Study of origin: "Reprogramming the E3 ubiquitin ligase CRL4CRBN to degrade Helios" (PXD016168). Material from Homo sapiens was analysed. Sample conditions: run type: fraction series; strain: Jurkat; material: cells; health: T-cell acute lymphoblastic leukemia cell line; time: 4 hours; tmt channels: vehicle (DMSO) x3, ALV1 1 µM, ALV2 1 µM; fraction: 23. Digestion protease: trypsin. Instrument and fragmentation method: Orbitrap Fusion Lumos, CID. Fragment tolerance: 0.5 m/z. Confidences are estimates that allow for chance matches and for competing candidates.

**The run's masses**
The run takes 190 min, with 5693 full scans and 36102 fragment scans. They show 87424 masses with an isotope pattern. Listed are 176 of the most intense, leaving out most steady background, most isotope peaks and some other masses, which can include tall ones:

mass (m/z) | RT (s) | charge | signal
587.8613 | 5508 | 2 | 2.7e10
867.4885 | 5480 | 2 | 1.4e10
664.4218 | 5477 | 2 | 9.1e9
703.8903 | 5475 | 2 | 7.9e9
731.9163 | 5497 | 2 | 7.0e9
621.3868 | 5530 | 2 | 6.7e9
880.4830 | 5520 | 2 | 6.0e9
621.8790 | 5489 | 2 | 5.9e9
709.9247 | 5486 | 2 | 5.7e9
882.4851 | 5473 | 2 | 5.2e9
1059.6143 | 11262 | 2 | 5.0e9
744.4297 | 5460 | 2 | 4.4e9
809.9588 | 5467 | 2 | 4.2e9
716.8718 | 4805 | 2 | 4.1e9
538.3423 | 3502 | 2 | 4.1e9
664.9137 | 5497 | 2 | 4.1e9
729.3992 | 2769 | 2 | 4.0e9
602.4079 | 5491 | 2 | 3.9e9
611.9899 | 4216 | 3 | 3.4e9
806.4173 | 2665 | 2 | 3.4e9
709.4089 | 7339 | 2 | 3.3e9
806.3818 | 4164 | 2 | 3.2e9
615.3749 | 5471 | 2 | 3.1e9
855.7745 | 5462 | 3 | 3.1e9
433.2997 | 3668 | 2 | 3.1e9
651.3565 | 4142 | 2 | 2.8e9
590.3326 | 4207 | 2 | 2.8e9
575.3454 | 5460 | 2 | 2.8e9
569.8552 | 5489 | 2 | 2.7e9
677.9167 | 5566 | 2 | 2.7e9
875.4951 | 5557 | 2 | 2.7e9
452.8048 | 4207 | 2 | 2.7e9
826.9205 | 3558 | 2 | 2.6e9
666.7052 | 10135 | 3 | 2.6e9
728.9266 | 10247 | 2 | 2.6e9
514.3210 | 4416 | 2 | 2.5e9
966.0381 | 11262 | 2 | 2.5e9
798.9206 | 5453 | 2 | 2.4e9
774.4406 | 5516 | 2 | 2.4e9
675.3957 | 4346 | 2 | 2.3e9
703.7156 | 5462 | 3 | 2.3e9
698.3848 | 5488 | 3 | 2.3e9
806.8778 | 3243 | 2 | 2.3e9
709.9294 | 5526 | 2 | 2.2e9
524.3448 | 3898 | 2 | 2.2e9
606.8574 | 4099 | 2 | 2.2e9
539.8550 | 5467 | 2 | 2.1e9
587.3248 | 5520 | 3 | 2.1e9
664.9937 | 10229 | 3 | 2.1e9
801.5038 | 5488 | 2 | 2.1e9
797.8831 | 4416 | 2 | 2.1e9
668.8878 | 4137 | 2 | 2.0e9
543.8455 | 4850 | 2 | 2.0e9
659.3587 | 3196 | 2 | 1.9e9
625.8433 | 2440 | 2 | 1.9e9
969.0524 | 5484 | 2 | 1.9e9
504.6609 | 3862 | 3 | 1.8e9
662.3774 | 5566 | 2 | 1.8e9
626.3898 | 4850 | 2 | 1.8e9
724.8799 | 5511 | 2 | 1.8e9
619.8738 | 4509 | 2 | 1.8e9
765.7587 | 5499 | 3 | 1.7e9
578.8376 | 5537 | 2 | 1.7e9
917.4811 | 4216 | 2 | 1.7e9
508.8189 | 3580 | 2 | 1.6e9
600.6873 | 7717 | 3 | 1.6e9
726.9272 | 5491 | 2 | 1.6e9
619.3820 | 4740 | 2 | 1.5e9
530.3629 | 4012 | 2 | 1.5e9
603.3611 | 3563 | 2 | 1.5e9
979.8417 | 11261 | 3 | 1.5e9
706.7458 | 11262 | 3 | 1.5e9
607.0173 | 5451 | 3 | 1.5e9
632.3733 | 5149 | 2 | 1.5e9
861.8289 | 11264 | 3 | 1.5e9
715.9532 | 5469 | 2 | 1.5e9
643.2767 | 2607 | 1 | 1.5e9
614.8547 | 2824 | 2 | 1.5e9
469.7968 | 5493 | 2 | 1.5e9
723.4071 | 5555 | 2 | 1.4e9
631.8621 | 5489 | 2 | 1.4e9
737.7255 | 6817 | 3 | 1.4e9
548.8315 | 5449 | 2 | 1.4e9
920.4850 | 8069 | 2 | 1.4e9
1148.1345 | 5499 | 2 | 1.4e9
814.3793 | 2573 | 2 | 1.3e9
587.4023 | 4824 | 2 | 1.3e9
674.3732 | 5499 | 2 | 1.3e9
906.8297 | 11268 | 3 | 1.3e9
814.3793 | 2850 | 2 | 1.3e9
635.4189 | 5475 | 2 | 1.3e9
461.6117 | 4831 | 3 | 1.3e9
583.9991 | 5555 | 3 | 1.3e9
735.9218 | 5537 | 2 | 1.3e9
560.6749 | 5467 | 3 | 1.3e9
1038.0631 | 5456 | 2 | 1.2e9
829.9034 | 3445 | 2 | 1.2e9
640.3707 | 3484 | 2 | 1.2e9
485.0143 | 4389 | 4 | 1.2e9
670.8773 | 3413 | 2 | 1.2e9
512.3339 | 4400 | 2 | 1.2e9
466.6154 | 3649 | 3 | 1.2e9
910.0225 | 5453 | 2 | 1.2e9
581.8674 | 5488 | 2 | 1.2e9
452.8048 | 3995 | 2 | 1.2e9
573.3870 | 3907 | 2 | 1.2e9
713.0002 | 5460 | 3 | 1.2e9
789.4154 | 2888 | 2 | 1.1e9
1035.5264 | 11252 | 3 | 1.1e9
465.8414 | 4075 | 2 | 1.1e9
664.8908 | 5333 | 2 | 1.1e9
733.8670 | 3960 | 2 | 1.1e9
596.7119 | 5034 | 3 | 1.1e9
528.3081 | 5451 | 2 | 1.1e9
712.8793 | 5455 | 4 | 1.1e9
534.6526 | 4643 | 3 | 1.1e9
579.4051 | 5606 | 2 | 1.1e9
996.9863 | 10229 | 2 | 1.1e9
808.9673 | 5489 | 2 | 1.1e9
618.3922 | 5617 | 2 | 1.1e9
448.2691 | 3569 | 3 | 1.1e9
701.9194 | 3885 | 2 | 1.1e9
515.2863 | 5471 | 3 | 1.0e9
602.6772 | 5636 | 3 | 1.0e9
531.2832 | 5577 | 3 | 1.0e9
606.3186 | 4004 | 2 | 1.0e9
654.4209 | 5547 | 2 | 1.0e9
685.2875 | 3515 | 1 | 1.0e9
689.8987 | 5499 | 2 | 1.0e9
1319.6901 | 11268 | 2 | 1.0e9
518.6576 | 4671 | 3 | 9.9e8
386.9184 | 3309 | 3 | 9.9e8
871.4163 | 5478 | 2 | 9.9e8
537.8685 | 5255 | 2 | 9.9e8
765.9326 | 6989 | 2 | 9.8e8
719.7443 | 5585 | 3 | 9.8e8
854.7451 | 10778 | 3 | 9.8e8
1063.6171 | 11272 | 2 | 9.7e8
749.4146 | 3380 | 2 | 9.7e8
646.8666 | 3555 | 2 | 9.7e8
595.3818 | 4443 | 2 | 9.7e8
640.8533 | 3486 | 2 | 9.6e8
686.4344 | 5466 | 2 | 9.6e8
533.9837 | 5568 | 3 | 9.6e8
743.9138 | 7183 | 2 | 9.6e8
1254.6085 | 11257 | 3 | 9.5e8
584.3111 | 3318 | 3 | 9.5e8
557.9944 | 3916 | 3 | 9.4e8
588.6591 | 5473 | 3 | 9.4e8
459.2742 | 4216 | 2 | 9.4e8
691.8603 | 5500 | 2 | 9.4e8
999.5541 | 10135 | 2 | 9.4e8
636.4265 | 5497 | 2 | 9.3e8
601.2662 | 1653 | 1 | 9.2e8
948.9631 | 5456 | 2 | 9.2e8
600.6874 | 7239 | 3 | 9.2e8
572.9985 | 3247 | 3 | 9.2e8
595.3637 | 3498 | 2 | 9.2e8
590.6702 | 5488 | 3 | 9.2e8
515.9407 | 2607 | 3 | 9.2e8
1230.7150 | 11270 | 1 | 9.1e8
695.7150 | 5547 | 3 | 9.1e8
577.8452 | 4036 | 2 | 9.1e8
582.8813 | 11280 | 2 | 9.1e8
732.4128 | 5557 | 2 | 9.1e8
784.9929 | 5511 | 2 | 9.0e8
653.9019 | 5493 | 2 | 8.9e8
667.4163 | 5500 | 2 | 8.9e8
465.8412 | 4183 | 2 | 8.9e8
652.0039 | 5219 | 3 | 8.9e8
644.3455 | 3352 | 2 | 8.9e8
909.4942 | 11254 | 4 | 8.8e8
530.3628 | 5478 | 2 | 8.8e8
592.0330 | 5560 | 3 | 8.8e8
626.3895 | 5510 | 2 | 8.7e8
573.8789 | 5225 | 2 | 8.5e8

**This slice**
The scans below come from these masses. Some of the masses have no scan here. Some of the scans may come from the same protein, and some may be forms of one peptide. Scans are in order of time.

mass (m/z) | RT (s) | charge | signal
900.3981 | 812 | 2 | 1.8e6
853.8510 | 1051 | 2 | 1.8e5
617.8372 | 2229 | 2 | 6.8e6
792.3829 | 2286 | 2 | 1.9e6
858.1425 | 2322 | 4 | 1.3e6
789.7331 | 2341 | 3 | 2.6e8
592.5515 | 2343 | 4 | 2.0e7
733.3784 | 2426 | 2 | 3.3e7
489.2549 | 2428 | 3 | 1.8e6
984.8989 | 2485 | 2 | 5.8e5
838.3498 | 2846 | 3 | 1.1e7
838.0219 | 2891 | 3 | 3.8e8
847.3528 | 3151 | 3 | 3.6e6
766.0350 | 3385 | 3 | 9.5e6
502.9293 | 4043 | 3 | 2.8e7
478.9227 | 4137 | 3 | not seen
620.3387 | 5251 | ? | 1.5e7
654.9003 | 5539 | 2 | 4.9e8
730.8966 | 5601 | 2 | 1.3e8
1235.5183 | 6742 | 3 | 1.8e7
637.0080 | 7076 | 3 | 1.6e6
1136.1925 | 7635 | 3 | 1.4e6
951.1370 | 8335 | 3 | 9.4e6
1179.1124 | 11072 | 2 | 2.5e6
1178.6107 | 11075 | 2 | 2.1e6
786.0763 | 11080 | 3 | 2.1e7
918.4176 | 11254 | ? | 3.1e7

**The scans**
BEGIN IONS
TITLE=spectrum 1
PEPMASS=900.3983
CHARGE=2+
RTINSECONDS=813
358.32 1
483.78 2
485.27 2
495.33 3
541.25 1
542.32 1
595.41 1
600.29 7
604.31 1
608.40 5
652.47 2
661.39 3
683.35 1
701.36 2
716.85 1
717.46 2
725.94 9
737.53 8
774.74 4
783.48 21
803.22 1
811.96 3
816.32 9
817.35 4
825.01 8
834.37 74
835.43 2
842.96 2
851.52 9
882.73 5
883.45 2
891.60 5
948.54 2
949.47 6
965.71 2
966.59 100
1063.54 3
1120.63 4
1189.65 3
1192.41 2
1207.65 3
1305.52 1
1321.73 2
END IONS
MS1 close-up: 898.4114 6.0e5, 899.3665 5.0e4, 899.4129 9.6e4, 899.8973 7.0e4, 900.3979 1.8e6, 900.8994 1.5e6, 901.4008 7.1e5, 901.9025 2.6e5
Labelled peaks:
b1: 358.32
b2: 495.33
b3: 608.40
b10++: 661.39
b11++: 725.94
b4: 737.53
b12++: 783.48
y8-H2O: 816.32
y8: 834.37
y8 M+1: 835.43
b5: 851.52
precursor-H2O++: 891.60
b6-H2O: 948.54
b6: 966.59
b8: 1120.63
b9-H2O: 1189.65
y11: 1192.41
b9: 1207.65
b10: 1321.73
Peptide: [+229.1629]-QHLENDPGSNEDTD
Estimated confidence: 99%
From: Thioredoxin-like protein 1 (TXNL1, O43396)

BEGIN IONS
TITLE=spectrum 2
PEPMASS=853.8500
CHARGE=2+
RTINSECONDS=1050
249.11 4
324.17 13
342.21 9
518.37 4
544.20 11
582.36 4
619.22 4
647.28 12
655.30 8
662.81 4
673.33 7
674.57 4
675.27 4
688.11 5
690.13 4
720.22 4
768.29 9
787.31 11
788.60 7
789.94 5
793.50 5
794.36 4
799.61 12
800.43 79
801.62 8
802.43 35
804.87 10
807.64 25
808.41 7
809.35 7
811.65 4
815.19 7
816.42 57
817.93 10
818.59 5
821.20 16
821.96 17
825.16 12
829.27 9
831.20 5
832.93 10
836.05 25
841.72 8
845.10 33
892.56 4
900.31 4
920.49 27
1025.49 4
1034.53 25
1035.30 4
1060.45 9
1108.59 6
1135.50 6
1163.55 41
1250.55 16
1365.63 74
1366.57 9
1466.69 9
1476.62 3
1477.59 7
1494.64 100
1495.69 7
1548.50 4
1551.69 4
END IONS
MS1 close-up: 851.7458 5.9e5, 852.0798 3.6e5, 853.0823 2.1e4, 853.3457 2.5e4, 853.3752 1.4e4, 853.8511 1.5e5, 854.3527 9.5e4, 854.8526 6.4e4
Labelled peaks:
y3-H2O: 324.17
y3: 342.21
b3: 518.37
y5: 544.20
b4: 647.28
y6-H2O: 655.30
y6: 673.33
y11++: 675.27
y7: 787.31
b12++: 816.42
precursor-H2O++: 845.10
a6: 892.56
y8: 900.31
b6: 920.49
b7: 1034.53
y9: 1060.45
a8: 1135.50
b8: 1163.55
b9: 1250.55
b10: 1365.63
b10 M+1: 1366.57
a11: 1466.69
b11-H2O: 1476.62
b11-NH3: 1477.59
b11: 1494.64
b11 M+1: 1495.69
Peptide: [+229.1629]-AGC[+57.0215]EC[+57.0215]LNESDEHG
Estimated confidence: 99%
From: Thioredoxin-like protein 1 (TXNL1, O43396)

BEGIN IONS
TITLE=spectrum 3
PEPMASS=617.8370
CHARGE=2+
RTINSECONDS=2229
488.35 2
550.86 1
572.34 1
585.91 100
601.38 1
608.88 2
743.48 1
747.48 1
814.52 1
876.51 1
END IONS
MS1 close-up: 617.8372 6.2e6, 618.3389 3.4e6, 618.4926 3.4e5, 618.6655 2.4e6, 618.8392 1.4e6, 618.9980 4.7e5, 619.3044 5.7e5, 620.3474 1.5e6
Labelled peaks:
b2: 488.35
precursor-H2O++: 608.88
b5: 743.48
b6: 814.52
Peptide: [+229.1629]-EELAAAM[+15.9949]VR
Estimated confidence: 90%
From: RAS protein activator like-3 (RASAL3, Q86YV0)

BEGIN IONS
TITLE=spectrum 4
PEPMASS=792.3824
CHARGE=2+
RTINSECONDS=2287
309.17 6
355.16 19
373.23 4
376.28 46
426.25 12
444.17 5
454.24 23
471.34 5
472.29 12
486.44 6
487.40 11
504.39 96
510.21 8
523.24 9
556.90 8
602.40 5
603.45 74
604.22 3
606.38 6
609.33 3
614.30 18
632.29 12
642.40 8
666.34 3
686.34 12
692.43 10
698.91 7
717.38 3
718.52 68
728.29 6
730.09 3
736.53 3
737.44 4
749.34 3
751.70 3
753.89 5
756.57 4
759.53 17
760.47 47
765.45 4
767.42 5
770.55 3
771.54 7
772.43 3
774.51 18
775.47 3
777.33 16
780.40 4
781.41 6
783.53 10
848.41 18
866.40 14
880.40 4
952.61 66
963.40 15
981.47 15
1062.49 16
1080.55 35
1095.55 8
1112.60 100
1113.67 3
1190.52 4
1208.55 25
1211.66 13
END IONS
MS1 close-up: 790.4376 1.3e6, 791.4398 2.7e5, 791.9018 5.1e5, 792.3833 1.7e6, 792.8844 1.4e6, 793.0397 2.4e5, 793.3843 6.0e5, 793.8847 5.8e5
Labelled peaks:
b4-H2O: 355.16
b4: 373.23
y1: 376.28
a5: 444.17
b5-H2O: 454.24
b5: 472.29
y2-H2O: 486.44
y2-NH3: 487.40
y2: 504.39
y7++: 556.90
y3: 603.45
y8++: 606.38
b6-H2O: 614.30
b6: 632.29
y10++: 692.43
y4: 718.52
a7: 767.42
y5-H2O: 771.54
b7-H2O: 777.33
precursor-H2O++: 783.53
b8-H2O: 848.41
b8: 866.40
y6: 952.61
b9-H2O: 963.40
b9: 981.47
b10-H2O: 1062.49
b10: 1080.55
y7-NH3: 1095.55
y7: 1112.60
y7 M+1: 1113.67
b11-H2O: 1190.52
b11: 1208.55
y8: 1211.66
Peptide: EAGDVC[+57.0215]YADVQK[+229.1629]
Estimated confidence: 99%
From: Serine/arginine-rich splicing factor 9 (SRSF9, Q13242)

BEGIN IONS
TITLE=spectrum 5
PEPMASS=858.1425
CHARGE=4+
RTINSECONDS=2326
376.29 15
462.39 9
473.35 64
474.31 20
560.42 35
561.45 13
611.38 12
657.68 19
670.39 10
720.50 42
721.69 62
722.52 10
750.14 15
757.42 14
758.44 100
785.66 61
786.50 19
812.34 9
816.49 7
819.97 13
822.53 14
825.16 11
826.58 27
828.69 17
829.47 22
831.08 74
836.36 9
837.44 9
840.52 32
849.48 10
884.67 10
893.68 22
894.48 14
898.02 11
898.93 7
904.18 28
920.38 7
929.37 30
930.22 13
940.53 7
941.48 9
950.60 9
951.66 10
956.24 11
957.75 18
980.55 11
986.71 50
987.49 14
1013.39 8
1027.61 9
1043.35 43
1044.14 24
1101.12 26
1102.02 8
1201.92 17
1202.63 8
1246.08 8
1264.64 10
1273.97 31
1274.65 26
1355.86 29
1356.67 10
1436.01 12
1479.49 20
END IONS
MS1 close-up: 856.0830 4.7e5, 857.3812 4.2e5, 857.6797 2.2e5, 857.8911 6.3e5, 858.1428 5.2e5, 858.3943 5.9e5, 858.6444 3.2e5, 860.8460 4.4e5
Labelled peaks:
y1: 376.29
b7++: 462.39
y2: 473.35
y2 M+1: 474.31
y3: 560.42
y3 M+1: 561.45
b11++: 657.68
y4: 720.50
b12++: 721.69
b14++: 785.66
y13++: 822.53
b15++: 829.47
b17-H2O++: 920.38
b17++: 929.37
y6: 940.53
y7: 1027.61
b19++: 1043.35
b20++: 1101.12
b24++: 1273.97
b25++: 1355.86
b26++: 1436.01
b27++: 1479.49
Peptide: [+229.1629]-ASHPTAESSSEQ[+0.9840]GASEADIDSDSGYC[+57.0215]SPK[+229.1629]
Estimated confidence: 50%
Alternatives: [+229.1629]-ASHPTAESSSEQGASEADIDSDSGYC[+57.0215]SPK[+229.1629] at M+1 - 40%
Deamidation and a 13C precursor both add about 1 Da.
From: Selenocysteine insertion sequence-binding protein 2-like (SECISBP2L, Q93073)

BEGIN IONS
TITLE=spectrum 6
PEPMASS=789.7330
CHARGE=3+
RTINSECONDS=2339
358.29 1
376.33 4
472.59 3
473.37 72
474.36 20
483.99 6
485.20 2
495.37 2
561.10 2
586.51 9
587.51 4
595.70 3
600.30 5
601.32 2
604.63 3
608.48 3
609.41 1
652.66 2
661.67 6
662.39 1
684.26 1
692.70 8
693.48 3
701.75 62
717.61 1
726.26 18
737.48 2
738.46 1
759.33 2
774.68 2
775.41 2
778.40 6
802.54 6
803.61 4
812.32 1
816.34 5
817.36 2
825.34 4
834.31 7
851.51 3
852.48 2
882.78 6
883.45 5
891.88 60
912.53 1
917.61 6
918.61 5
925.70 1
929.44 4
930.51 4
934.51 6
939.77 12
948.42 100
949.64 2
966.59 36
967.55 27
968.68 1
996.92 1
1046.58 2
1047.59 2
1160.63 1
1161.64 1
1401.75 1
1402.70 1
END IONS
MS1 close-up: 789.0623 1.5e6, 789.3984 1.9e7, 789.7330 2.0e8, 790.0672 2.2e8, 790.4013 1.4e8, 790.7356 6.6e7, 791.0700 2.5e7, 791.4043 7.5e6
Against scan 1, the neutral mass is about 567.40 Da heavier. The peaks in common include scan 1's b2, b3, b4, b5, b6, b10++ and b11++. Moved by the same mass: that scan's y8 to 1401.75 (y11 here).
Labelled peaks:
y1: 376.33
y2: 473.37
y2 M+1: 474.36
b6++: 483.99
b2: 495.37
b8++: 561.10
y3: 586.51
y3 M+1: 587.51
b9++: 604.63
b3: 608.48
b3 M+1: 609.41
b10++: 661.67
y11-H2O++: 692.70
y11++: 701.75
b11++: 726.26
b4: 737.48
b4 M+1: 738.46
y5: 802.54
b5: 851.51
b14++: 891.88
y6: 917.61
b15-NH3++: 939.77
b15++: 948.42
b6: 966.59
b6 M+1: 967.55
y11: 1401.75
y11 M+1: 1402.70
Peptide: [+229.1629]-QHLENDPGSNEDTDIPK[+229.1629]
Estimated confidence: 99%
From: Thioredoxin-like protein 1 (TXNL1, O43396)

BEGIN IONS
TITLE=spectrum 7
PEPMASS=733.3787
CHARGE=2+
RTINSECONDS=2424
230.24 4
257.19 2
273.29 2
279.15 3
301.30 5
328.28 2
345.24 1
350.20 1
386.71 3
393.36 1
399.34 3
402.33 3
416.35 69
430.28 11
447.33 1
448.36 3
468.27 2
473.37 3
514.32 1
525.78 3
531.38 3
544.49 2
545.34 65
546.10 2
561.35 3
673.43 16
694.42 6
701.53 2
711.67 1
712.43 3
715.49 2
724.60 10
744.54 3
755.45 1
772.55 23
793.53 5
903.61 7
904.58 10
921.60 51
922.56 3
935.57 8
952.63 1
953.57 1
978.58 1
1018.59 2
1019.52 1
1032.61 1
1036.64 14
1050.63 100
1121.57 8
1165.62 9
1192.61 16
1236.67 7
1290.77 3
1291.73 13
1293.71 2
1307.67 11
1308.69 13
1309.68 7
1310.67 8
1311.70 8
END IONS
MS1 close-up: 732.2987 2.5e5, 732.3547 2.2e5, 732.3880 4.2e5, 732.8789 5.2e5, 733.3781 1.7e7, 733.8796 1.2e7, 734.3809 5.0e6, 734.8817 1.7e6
Labelled peaks:
a1: 273.29
b1: 301.30
y4-NH3: 399.34
a2: 402.33
y4: 416.35
b2: 430.28
y5: 531.38
b3: 545.34
b4: 673.43
y6: 694.42
precursor-H2O++: 724.60
a5: 744.54
b5-NH3: 755.45
b5: 772.55
y7: 793.53
y8-H2O: 903.61
y8-NH3: 904.58
y8: 921.60
y8 M+1: 922.56
b6: 935.57
y9-H2O: 1018.59
b7-H2O: 1032.61
y9: 1036.64
b7: 1050.63
b8: 1121.57
y10: 1165.62
b9: 1192.61
b10: 1291.73
Peptide: [+229.1629]-AEDQVYDAAVR
Estimated confidence: 99%
From: Kelch-like protein 7 (KLHL7, Q8IXQ5)

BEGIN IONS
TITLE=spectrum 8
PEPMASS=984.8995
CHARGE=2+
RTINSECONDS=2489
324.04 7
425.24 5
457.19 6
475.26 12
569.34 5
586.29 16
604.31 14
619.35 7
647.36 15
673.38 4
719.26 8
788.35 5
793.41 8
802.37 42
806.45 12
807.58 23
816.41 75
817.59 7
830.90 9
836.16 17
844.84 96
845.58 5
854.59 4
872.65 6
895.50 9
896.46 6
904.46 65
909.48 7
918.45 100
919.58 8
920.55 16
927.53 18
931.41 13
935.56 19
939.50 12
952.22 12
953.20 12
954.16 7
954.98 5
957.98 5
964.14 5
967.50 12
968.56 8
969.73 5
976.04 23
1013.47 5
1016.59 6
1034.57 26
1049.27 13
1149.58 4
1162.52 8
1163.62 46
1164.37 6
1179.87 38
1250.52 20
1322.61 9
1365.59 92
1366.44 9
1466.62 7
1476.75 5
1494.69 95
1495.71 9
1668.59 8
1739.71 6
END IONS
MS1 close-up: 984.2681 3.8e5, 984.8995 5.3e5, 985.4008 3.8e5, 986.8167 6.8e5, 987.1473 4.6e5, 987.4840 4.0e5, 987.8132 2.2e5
Compared with scan 2, the neutral mass is about 262.10 Da heavier. The peaks in common include scan 2's b4, b6, b7, b8, b9, b10, b11 and b12++. Shifted by that mass: that scan's y3 to 604.31 (y5 here), y6 to 935.56 (y8 here), y7 to 1049.27 (y9 here), y8 to 1162.52 (y10 here), y9 to 1322.61 (y11 here).
Labelled peaks:
y4-H2O: 457.19
y4: 475.26
y5-H2O: 586.29
y5: 604.31
a4: 619.35
b4: 647.36
y6: 719.26
y7-H2O: 788.35
y7 or y13++: 806.45
b5 or b12-H2O++: 807.58
b12++: 816.41
b13++: 844.84
b14++: 918.45
b6: 920.55
y8: 935.56
precursor-H2O++: 976.04
b7-H2O: 1016.59
b7: 1034.57
y9: 1049.27
y10: 1162.52
b8: 1163.62
b9: 1250.52
y11: 1322.61
b10: 1365.59
b10 M+1: 1366.44
a11: 1466.62
b11-H2O: 1476.75
b11: 1494.69
b11 M+1: 1495.71
y14: 1668.59
Peptide: [+229.1629]-AGC[+57.0215]EC[+57.0215]LNESDEHGFD
Estimated confidence: 99%
From: Thioredoxin-like protein 1 (TXNL1, O43396)

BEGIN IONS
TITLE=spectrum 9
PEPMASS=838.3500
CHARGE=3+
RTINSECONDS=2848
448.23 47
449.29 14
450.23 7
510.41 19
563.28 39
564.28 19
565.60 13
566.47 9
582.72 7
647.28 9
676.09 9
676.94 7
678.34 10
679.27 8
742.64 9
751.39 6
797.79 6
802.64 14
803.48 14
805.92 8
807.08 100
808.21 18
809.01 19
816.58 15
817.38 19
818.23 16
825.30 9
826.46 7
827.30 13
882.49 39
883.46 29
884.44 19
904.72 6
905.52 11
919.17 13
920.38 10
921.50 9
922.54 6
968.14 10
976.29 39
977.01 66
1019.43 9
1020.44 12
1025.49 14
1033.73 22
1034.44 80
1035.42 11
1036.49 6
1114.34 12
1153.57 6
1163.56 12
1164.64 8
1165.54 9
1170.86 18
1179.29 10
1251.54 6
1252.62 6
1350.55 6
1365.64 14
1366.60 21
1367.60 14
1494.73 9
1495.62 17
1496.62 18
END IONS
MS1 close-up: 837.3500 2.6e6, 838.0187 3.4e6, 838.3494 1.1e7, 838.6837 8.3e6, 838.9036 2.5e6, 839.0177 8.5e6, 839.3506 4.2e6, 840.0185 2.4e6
Relative to scan 8, this peptide measures about 544.24 Da heavier. The peaks in common include that scan's b4, b7, b8, b10, b11 and b12++. Moved by the same mass: that scan's y4 to 1019.43 (y8 here).
Labelled peaks:
y3: 448.23
y3 M+1: 449.29
y8++: 510.41
y4: 563.28
y4 M+1: 564.28
b4: 647.28
y11++: 676.09
y5: 678.34
y13++: 797.79
b12++: 816.58
y6: 825.30
y7: 882.49
y7 M+1: 883.46
b15++: 976.29
y8: 1019.43
b16++: 1033.73
b7: 1034.44
b7 M+1: 1035.42
b8: 1163.56
b8 M+1: 1164.64
y11: 1350.55
b10: 1365.64
b11: 1494.73
Peptide: [+229.1629]-AGC[+57.0215]EC[+57.0215]LNESDEHGFDN[+0.9840]C[+57.0215]LR
Estimated confidence: 98%
From: Thioredoxin-like protein 1 (TXNL1, O43396)

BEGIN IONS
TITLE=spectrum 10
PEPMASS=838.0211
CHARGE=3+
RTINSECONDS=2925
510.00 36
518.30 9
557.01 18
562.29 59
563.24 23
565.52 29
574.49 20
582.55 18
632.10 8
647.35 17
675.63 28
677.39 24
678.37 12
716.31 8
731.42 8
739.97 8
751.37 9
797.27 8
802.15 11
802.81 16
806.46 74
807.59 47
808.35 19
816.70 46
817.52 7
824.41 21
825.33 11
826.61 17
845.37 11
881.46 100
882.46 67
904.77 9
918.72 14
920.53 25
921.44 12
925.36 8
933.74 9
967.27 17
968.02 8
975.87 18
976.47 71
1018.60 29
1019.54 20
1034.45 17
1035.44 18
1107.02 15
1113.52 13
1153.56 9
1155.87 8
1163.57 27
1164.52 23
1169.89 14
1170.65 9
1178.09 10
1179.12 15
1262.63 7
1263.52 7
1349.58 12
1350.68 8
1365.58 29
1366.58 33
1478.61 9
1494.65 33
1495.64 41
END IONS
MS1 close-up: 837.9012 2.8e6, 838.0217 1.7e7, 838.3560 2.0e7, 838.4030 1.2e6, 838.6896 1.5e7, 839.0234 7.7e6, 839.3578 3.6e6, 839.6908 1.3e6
Against scan 9, this peptide measures about 0.99 Da lighter. Shared peaks include that scan's b7, b8, b10, b11, b12++, b15++, y8++ and y11++.
Labelled peaks:
y8++: 510.00
b3: 518.30
y4: 562.29
y4 M+1: 563.24
y9++: 574.49
y10++: 632.10
b4: 647.35
y11++: 675.63
y5: 677.39
y5 M+1: 678.37
y12++: 739.97
y13++: 797.27
y6-H2O: 806.46
y6-H2O M+1: 807.59
b12++: 816.70
y6: 824.41
y6 M+1: 825.33
y7: 881.46
y7 M+1: 882.46
b14++: 918.72
b6: 920.53
b6 M+1: 921.44
y15++: 933.74
b15++: 975.87
y8: 1018.60
y8 M+1: 1019.54
b7: 1034.45
b8: 1163.57
b8 M+1: 1164.52
y10: 1262.63
y10 M+1: 1263.52
y11: 1349.58
y11 M+1: 1350.68
b10: 1365.58
y12: 1478.61
b11: 1494.65
Peptide: [+229.1629]-AGC[+57.0215]EC[+57.0215]LNESDEHGFDNC[+57.0215]LR
Estimated confidence: 99%
From: Thioredoxin-like protein 1 (TXNL1, O43396)

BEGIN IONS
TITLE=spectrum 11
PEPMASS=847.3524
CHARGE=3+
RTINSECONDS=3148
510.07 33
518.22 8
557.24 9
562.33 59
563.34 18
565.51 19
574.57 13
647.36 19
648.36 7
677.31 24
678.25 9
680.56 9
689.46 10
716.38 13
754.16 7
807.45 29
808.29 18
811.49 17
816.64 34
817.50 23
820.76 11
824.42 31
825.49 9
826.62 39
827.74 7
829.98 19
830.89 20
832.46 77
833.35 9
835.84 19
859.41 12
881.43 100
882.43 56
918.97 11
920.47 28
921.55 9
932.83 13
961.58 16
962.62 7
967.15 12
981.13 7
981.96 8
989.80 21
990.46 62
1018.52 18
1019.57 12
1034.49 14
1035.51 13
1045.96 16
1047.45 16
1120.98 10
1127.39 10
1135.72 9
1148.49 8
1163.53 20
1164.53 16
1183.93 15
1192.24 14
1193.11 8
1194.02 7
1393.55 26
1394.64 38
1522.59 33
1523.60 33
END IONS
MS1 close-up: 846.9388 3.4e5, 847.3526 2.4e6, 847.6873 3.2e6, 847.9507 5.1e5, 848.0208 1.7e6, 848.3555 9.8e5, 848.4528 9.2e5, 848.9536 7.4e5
Relative to scan 10, the neutral mass is about 27.99 Da heavier. Recurring here: scan 10's b8, y4, y5, y6, y7, y8, y8++ and y9++. Shifted by that mass, divided by the ion's charge: that scan's b10 to 1393.55, b11 to 1522.59, b14++ to 932.83, b15++ to 989.80, y11++ to 689.46.
Labelled peaks:
y8++: 510.07
b3: 518.22
y4: 562.33
y4 M+1: 563.34
y9++: 574.57
b4: 647.36
b4 M+1: 648.36
y5: 677.31
y5 M+1: 678.25
y11++: 689.46
y12++: 754.16
b5: 807.45
b5 M+1: 808.29
y6: 824.42
y6 M+1: 825.49
y7: 881.43
y7 M+1: 882.43
b6: 920.47
b6 M+1: 921.55
b14++: 932.83
b15-H2O++: 981.13
b15++: 989.80
y8: 1018.52
y8 M+1: 1019.57
b7: 1034.49
b17++: 1127.39
b8: 1163.53
b8 M+1: 1164.53
b18++: 1183.93
b10: 1393.55
b11: 1522.59
b11 M+1: 1523.60
Peptide: [+229.1629]-AGC[+57.0215]EC[+57.0215]LNES[+27.9949]DEHGFDNC[+57.0215]LR
Estimated confidence: 85%
Alternatives: something else - 15%
From: Thioredoxin-like protein 1 (TXNL1, O43396)

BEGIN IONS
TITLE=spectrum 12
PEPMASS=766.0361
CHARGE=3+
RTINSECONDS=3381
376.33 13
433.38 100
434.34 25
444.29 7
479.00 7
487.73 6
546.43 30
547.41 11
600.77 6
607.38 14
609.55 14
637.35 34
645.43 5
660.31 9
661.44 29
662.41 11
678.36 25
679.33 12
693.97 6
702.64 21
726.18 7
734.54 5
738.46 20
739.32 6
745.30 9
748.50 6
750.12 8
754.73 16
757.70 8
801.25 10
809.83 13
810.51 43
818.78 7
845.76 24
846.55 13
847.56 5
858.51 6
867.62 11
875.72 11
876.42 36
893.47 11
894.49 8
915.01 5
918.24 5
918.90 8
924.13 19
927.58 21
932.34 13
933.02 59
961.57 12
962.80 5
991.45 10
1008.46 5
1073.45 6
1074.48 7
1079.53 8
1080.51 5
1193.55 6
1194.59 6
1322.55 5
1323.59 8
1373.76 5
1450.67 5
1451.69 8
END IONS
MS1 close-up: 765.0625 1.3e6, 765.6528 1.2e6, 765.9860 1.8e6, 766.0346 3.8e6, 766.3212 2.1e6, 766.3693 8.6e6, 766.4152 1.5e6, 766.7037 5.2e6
Labelled peaks:
y1: 376.33
y2: 433.38
y2 M+1: 434.34
b5: 444.29
y7++: 487.73
y3: 546.43
y3 M+1: 547.41
b6: 607.38
y9++: 609.55
b7-H2O: 660.31
y4: 661.44
y4 M+1: 662.41
b7: 678.36
b7 M+1: 679.33
y11++: 702.64
b15-H2O++: 745.30
b15++: 754.73
y14++: 845.76
y6: 846.55
y6 M+1: 847.56
b17++: 875.72
b9: 893.47
b9 M+1: 894.49
b18++: 932.34
b10-NH3 or y17++: 991.45
b10: 1008.46
b11: 1079.53
b11 M+1: 1080.51
b12: 1193.55
b13: 1322.55
b14: 1450.67
Peptide: DSLGAYASQDANEQGQDLGK[+229.1629]
Estimated confidence: 99%
From: 182 kDa tankyrase-1-binding protein (TNKS1BP1, Q9C0C2)

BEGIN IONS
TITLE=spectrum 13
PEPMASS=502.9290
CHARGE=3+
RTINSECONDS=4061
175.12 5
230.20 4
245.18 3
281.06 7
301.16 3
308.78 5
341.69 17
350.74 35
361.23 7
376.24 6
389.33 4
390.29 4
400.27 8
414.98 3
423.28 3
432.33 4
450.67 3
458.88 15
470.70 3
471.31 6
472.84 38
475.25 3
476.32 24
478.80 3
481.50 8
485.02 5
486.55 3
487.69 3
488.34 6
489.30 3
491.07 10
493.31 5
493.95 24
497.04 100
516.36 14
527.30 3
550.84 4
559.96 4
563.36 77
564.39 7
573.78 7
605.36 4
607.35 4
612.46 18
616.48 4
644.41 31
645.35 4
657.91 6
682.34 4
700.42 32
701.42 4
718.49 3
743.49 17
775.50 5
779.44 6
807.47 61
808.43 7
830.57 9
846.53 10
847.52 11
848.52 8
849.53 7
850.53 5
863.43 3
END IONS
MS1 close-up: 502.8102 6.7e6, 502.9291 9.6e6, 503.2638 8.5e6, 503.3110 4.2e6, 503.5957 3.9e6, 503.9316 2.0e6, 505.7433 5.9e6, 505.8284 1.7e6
Labelled peaks:
y1: 175.12
y6-H2O++: 341.69
y6++: 350.74
b1: 361.23
y3: 389.33
y7++: 432.33
b5++: 472.84
y4: 476.32
precursor-H2O+++: 497.04
b6++ or y8-H2O++: 516.36
y5: 563.36
y5 M+1: 564.39
y9++: 573.78
b3: 644.41
b3 M+1: 645.35
y6: 700.42
y6 M+1: 701.42
b4: 807.47
b4 M+1: 808.43
y7-NH3: 846.53
y7: 863.43
Peptide: [+229.1629]-MPWYHSSLTR
Estimated confidence: 99%
From: Tyrosine-protein kinase ZAP-70 (ZAP70, P43403)

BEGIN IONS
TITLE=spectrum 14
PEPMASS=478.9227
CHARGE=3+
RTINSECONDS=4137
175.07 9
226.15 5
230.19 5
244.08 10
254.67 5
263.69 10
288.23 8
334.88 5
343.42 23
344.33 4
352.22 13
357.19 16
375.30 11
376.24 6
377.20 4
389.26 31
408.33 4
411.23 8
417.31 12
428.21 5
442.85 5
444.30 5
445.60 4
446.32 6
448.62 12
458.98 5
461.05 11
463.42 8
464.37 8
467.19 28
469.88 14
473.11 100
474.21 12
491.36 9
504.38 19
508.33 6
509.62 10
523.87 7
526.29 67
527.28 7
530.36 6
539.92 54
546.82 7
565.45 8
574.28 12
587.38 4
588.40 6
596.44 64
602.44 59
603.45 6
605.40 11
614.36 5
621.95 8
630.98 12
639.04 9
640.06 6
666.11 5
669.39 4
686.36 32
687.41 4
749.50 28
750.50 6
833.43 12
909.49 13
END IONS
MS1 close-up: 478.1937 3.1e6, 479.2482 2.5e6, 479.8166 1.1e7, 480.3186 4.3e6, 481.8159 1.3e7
Labelled peaks:
y1: 175.07
y4++: 263.69
y2: 288.23
b1 or y5++: 343.42
b4++: 375.30
y3: 389.26
y6++: 417.31
precursor-H2O+++: 473.11
y4-H2O: 508.33
b6++: 523.87
y4: 526.29
y4 M+1: 527.28
y8++: 546.82
b7-H2O++: 565.45
b7++: 574.28
b3: 602.44
b3 M+1: 603.45
b8++: 630.98
y5: 686.36
y5 M+1: 687.41
b4: 749.50
b4 M+1: 750.50
y6: 833.43
b5: 909.49
Peptide: [+229.1629]-IMQFC[+57.0215]HTLR
Estimated confidence: 99%
From: FH1/FH2 domain-containing protein 1 (FHOD1, Q9Y613)

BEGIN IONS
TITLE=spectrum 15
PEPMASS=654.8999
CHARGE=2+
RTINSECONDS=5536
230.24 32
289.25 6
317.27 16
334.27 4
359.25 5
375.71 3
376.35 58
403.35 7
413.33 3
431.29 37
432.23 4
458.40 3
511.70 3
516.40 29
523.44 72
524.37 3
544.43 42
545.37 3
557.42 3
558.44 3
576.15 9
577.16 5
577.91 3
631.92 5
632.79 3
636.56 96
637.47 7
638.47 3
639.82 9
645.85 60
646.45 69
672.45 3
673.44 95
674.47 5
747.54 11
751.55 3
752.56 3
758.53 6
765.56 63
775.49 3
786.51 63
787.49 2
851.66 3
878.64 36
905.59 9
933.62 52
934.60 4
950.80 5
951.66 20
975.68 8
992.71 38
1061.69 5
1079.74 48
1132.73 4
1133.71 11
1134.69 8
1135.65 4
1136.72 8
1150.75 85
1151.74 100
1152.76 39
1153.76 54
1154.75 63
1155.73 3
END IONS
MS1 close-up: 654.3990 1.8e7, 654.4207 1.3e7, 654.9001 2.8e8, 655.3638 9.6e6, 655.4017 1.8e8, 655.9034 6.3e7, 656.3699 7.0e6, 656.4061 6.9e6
Labelled peaks:
a1: 289.25
b1: 317.27
y1-NH3: 359.25
y1: 376.35
a2: 403.35
b2-H2O: 413.33
b2: 431.29
b2 M+1: 432.23
a3: 516.40
y2: 523.44
y2 M+1: 524.37
b3: 544.43
b3 M+1: 545.37
y3: 636.56
y3 M+1: 637.47
precursor-H2O++: 645.85
b4: 673.44
b4 M+1: 674.47
y4-H2O: 747.54
a5: 758.53
y4: 765.56
b5: 786.51
b5 M+1: 787.49
y5: 878.64
a6: 905.59
b6: 933.62
b6 M+1: 934.60
y6-NH3: 975.68
y6: 992.71
Peptide: [+229.1629]-SNLELFK[+229.1629]
Estimated confidence: 99%
From: U2 snRNP-associated SURP motif-containing protein (U2SURP, O15042)

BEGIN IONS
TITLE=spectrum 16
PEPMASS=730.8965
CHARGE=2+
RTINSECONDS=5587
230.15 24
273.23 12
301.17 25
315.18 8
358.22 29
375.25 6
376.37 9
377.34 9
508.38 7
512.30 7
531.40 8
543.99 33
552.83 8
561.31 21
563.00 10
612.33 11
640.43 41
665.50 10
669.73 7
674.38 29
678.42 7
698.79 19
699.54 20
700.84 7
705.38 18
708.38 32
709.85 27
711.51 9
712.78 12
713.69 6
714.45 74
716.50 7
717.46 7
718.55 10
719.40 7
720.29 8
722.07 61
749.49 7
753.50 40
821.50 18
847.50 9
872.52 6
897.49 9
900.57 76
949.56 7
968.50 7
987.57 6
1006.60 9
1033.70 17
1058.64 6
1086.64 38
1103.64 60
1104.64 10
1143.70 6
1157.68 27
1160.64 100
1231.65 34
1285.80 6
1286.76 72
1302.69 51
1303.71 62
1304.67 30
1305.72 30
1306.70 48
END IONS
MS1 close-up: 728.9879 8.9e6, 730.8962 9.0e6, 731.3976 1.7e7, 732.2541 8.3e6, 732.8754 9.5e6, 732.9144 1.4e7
Labelled peaks:
a1: 273.23
b1: 301.17
b2 or y3-NH3: 358.22
y3: 375.25
b4: 512.30
y4: 561.31
b5: 640.43
y5: 708.38
precursor-H2O++: 722.07
b6: 753.50
y6: 821.50
a7: 872.52
b7: 900.57
y7: 949.56
y8: 1006.60
a8: 1058.64
b8: 1086.64
y9: 1103.64
y9 M+1: 1104.64
y10-NH3: 1143.70
b9: 1157.68
y10: 1160.64
b10: 1286.76
Peptide: [+229.1629]-AGPGQLFWAER
Estimated confidence: 99%
From: RAS protein activator like-3 (RASAL3, Q86YV0)

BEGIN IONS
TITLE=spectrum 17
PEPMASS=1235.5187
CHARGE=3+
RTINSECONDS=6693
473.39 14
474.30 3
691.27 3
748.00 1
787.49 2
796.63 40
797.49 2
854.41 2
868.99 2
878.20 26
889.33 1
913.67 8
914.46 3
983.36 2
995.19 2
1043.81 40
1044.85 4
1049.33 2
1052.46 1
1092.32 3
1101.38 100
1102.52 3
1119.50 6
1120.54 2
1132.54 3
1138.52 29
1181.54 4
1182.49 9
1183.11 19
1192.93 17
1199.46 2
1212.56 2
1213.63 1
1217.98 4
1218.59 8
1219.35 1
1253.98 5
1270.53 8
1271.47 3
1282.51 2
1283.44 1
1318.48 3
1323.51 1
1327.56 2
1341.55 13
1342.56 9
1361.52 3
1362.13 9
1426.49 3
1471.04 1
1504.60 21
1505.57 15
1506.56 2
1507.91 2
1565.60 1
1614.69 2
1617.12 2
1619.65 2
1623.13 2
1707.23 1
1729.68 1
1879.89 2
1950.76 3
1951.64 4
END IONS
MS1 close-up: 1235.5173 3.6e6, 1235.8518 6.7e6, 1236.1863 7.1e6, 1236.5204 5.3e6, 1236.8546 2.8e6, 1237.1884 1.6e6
Labelled peaks:
y2: 473.39
y2 M+1: 474.30
b6: 691.27
y12++: 796.63
b7: 854.41
y13++: 878.20
y14++: 913.67
b8: 983.36
y16++ or y25+++: 1043.81
y17++: 1101.38
y28+++: 1138.52
b10-H2O: 1181.54
y18++ or b10-NH3: 1182.49
y29+++: 1192.93
b10: 1199.46
y19++: 1217.98
b11: 1270.53
b11 M+1: 1271.47
b12: 1341.55
b12 M+1: 1342.56
y22++: 1361.52
y23++: 1426.49
b13: 1504.60
b13 M+1: 1505.57
y24++: 1507.91
b14: 1619.65
b16: 1879.89
b17: 1950.76
b17 M+1: 1951.64
Peptide: [+42.0106]-SYPADDYESEAAYDPYAYPSDYDMHTGDPK[+229.1629]
Estimated confidence: 99%
From: Eukaryotic translation initiation factor 3 subunit L (EIF3L, Q9Y262)

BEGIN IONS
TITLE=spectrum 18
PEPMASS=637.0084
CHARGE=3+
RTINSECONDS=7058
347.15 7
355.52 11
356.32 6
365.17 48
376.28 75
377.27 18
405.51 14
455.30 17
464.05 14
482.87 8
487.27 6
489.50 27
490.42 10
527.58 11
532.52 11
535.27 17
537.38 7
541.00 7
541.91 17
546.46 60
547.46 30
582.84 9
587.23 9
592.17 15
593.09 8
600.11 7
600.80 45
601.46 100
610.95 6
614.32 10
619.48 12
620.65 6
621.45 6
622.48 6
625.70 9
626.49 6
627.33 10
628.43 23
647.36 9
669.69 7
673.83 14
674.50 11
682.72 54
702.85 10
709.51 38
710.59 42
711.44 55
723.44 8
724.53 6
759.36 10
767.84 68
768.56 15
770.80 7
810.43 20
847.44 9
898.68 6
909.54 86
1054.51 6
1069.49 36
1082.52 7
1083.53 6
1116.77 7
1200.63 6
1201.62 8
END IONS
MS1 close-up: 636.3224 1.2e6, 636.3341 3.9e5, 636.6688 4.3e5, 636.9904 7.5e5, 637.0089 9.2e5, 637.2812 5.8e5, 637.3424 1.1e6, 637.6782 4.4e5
Labelled peaks:
y4++: 355.52
y1: 376.28
y1 M+1: 377.27
y2: 489.50
y2 M+1: 490.42
b8++: 527.58
y3: 546.46
b9++: 600.80
b10++: 682.72
y4: 709.51
y10++ or b11++: 710.59
b5: 723.44
b12++: 767.84
b6: 810.43
b9: 1200.63
Peptide: [+229.1629]-TSASFSENFYGLK[+229.1629]
Estimated confidence: 99%
From: Peroxisome assembly protein 12 (PEX12, O00623)

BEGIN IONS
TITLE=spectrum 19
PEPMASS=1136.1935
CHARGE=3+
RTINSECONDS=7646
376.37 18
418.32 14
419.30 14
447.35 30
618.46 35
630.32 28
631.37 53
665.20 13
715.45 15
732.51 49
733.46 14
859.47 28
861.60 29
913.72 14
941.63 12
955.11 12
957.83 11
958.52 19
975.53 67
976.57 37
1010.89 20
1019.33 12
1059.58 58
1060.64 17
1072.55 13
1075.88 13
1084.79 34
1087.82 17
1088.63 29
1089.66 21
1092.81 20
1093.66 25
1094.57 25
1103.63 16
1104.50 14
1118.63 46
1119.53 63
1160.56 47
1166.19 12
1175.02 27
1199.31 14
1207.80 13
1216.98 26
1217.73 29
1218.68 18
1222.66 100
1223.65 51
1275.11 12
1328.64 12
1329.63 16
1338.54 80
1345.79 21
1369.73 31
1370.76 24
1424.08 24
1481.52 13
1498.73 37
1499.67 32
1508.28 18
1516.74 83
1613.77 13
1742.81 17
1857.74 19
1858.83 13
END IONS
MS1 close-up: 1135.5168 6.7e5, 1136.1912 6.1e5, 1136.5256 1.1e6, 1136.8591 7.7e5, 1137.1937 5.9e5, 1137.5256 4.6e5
Labelled peaks:
y1: 376.37
y2: 447.35
y4: 618.46
y5-NH3: 715.45
y5: 732.51
y5 M+1: 733.46
b6: 859.47
y6: 861.60
y15++: 955.11
b15++: 957.83
y7: 975.53
y7 M+1: 976.57
b8: 1059.58
b8 M+1: 1060.64
y8: 1088.63
y8 M+1: 1089.66
y18++: 1175.02
b19-H2O++: 1207.80
b19++: 1216.98
y9: 1217.73
y9 M+1: 1218.68
b9: 1222.66
b9 M+1: 1223.65
b21++: 1338.54
y10: 1345.79
b10: 1369.73
b10 M+1: 1370.76
b23++: 1424.08
b11: 1498.73
b11 M+1: 1499.67
b12: 1613.77
b13: 1742.81
b14: 1857.74
b14 M+1: 1858.83
Peptide: [+229.1629]-SDPNSESLYFEDEDGFQELNENGNAK[+229.1629]
Estimated confidence: 99%
From: Selenocysteine insertion sequence-binding protein 2-like (SECISBP2L, Q93073)

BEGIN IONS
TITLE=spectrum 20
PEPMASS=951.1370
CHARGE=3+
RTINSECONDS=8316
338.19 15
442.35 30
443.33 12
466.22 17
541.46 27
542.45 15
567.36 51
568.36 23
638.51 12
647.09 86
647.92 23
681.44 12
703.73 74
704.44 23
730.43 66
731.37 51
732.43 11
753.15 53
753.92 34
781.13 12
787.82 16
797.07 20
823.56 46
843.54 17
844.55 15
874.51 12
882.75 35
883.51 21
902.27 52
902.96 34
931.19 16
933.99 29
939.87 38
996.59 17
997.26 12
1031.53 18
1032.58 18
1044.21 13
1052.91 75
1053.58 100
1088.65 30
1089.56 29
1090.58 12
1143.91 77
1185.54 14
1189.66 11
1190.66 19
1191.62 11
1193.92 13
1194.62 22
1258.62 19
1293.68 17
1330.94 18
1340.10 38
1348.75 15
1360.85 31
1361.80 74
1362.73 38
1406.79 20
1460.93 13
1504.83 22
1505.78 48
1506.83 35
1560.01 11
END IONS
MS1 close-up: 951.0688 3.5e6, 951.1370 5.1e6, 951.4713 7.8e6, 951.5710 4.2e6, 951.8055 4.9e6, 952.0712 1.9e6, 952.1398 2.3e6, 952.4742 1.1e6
Labelled peaks:
y2: 338.19
y3: 466.22
y4: 567.36
y4 M+1: 568.36
b9++: 647.09
y5: 730.43
b11++: 753.15
y6: 843.54
b14++: 882.75
b15-H2O++: 902.27
y8: 1031.53
b18-H2O++: 1052.91
y9: 1088.65
y10: 1189.66
b20++: 1193.92
b11: 1504.83
y14: 1560.01
Peptide: [+229.1629]-DGEQLENNYLVSATGSTLYTQYR
Estimated confidence: 90%
From: Embigin (EMB, Q6PCB8)

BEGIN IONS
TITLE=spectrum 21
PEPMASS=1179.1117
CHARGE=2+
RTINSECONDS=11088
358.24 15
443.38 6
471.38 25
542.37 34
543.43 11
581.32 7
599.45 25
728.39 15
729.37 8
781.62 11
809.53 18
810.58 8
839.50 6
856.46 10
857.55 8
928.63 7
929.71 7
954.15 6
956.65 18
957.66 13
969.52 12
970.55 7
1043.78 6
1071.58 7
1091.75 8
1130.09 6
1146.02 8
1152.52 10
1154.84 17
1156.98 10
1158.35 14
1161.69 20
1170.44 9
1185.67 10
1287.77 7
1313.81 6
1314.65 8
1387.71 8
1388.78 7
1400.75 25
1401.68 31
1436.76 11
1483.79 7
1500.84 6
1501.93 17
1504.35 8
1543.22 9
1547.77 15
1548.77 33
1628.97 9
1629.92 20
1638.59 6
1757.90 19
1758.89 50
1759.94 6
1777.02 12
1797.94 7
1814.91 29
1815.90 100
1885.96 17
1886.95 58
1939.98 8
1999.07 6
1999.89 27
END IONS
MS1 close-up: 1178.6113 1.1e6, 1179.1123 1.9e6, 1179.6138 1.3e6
Labelled peaks:
b1: 358.24
a2: 443.38
b2: 471.38
b3: 542.37
b3 M+1: 543.43
y4: 581.32
b4: 599.45
y5: 728.39
y5 M+1: 729.37
a6: 781.62
b6: 809.53
b6 M+1: 810.58
y6-NH3: 839.50
y6: 856.46
a7: 928.63
b7: 956.65
b7 M+1: 957.66
y7: 969.52
y7 M+1: 970.55
b8: 1043.78
y10: 1313.81
b11: 1387.71
b11 M+1: 1388.78
y11: 1400.75
b12-NH3: 1483.79
b12: 1500.84
y12: 1547.77
b13: 1628.97
y14: 1757.90
b14-NH3: 1758.89
b14-NH3 M+1: 1759.94
y15-NH3: 1797.94
y15: 1814.91
y16: 1885.96
y17: 1999.07
Peptide: [+229.1629]-QLAGPLFSENTLQFYNER at M+1
Estimated confidence: 65%
Alternatives: [+229.1629]-QLAGPLFSEN[+0.9840]TLQFYNER - 25%; [+229.1629]-QLAGPLFSENTLQ[+0.9840]FYNER - 10%
Deamidation and a 13C precursor both add about 1 Da.
From: Mediator of RNA polymerase II transcription subunit 24 (MED24, O75448)

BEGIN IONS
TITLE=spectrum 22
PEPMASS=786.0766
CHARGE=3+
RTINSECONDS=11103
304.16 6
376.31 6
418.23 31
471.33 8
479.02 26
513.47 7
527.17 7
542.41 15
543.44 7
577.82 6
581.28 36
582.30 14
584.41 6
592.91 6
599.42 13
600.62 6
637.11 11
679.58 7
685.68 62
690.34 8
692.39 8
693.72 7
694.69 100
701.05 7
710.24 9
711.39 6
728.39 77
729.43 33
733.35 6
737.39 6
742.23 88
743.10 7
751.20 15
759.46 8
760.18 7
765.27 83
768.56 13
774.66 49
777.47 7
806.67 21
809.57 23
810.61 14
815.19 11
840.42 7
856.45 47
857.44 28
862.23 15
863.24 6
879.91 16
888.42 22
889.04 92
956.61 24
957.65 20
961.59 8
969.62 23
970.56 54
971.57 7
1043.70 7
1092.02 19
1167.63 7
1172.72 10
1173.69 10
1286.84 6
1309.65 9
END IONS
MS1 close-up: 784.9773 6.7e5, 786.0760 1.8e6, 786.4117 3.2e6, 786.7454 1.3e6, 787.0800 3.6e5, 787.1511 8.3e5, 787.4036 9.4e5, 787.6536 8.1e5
Labelled peaks:
y2: 304.16
y3: 418.23
b2: 471.33
b7++: 479.02
b3: 542.41
b3 M+1: 543.44
y4: 581.28
y4 M+1: 582.30
y9++: 592.91
b4: 599.42
b4 M+1: 600.62
b11-H2O++: 685.68
b11++: 694.69
y11++: 701.05
y5: 728.39
y5 M+1: 729.43
b12-H2O++: 742.23
b12++: 751.20
y12++: 774.66
b6: 809.57
b6 M+1: 810.61
b13++: 815.19
y6: 856.45
y6 M+1: 857.44
y14++ or b14-H2O++: 879.91
b14++: 888.42
b7: 956.61
y7: 969.62
b8: 1043.70
b17++: 1092.02
y9-NH3: 1167.63
b9: 1172.72
b10: 1286.84
Peptide: [+229.1629]-QLAGPLFSENTLQFYNER
Estimated confidence: 99%
From: Mediator of RNA polymerase II transcription subunit 24 (MED24, O75448)

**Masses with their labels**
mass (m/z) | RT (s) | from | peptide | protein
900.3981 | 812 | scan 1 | [+229.1629]-QHLENDPGSNEDTD | TXNL1
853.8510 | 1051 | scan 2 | [+229.1629]-AGC[+57.0215]EC[+57.0215]LNESDEHG | TXNL1
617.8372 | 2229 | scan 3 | [+229.1629]-EELAAAM[+15.9949]VR | RASAL3
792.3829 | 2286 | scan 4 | EAGDVC[+57.0215]YADVQK[+229.1629] | SRSF9
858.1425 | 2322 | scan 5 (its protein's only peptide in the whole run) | [+229.1629]-ASHPTAESSSEQ[+0.9840]GASEADIDSDSGYC[+57.0215]SPK[+229.1629] (uncertain) | SECISBP2L (rests on one peptide)
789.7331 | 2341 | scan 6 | [+229.1629]-QHLENDPGSNEDTDIPK[+229.1629] | TXNL1
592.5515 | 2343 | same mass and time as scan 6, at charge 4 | [+229.1629]-QHLENDPGSNEDTDIPK[+229.1629] | TXNL1
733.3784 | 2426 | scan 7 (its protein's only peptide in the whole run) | [+229.1629]-AEDQVYDAAVR | KLHL7 (rests on one peptide)
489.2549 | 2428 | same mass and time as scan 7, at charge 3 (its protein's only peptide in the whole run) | [+229.1629]-AEDQVYDAAVR | KLHL7 (rests on one peptide)
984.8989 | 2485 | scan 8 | [+229.1629]-AGC[+57.0215]EC[+57.0215]LNESDEHGFD | TXNL1
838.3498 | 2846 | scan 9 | [+229.1629]-AGC[+57.0215]EC[+57.0215]LNESDEHGFDN[+0.9840]C[+57.0215]LR | TXNL1
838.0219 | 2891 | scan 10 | [+229.1629]-AGC[+57.0215]EC[+57.0215]LNESDEHGFDNC[+57.0215]LR | TXNL1
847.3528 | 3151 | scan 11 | [+229.1629]-AGC[+57.0215]EC[+57.0215]LNES[+27.9949]DEHGFDNC[+57.0215]LR | TXNL1
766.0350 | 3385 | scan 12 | DSLGAYASQDANEQGQDLGK[+229.1629] | TNKS1BP1
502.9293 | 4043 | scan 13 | [+229.1629]-MPWYHSSLTR | ZAP70
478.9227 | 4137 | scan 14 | [+229.1629]-IMQFC[+57.0215]HTLR | FHOD1
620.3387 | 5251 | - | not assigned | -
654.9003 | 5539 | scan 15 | [+229.1629]-SNLELFK[+229.1629] | U2SURP
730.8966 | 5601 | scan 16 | [+229.1629]-AGPGQLFWAER | RASAL3
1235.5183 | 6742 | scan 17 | [+42.0106]-SYPADDYESEAAYDPYAYPSDYDMHTGDPK[+229.1629] | EIF3L
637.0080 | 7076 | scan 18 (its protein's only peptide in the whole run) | [+229.1629]-TSASFSENFYGLK[+229.1629] | PEX12 (rests on one peptide)
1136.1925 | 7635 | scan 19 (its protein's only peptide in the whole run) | [+229.1629]-SDPNSESLYFEDEDGFQELNENGNAK[+229.1629] | SECISBP2L (rests on one peptide)
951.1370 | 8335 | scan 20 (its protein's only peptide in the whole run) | [+229.1629]-DGEQLENNYLVSATGSTLYTQYR | EMB (rests on one peptide)
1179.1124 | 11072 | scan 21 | [+229.1629]-QLAGPLFSENTLQFYNER at M+1 (uncertain) | MED24
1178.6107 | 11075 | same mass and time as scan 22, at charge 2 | [+229.1629]-QLAGPLFSENTLQFYNER | MED24
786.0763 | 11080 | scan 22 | [+229.1629]-QLAGPLFSENTLQFYNER | MED24
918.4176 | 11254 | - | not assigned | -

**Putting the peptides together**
- Scans 1, 2, 6, 8, 9, 10 and 11: 5 peptides of Thioredoxin-like protein 1 (TXNL1, O43396). These scans cover residues 105-121 and 133-151 of its 289 residues.
- Scans 3 and 16: 2 peptides of RAS protein activator like-3 (RASAL3, Q86YV0). These scans cover residues 344-354 and 460-468 of its 1011 residues.
- Scans 5 and 19: 2 peptides of Selenocysteine insertion sequence-binding protein 2-like (SECISBP2L, Q93073). These scans cover residues 250-278 and 380-405 of its 1101 residues.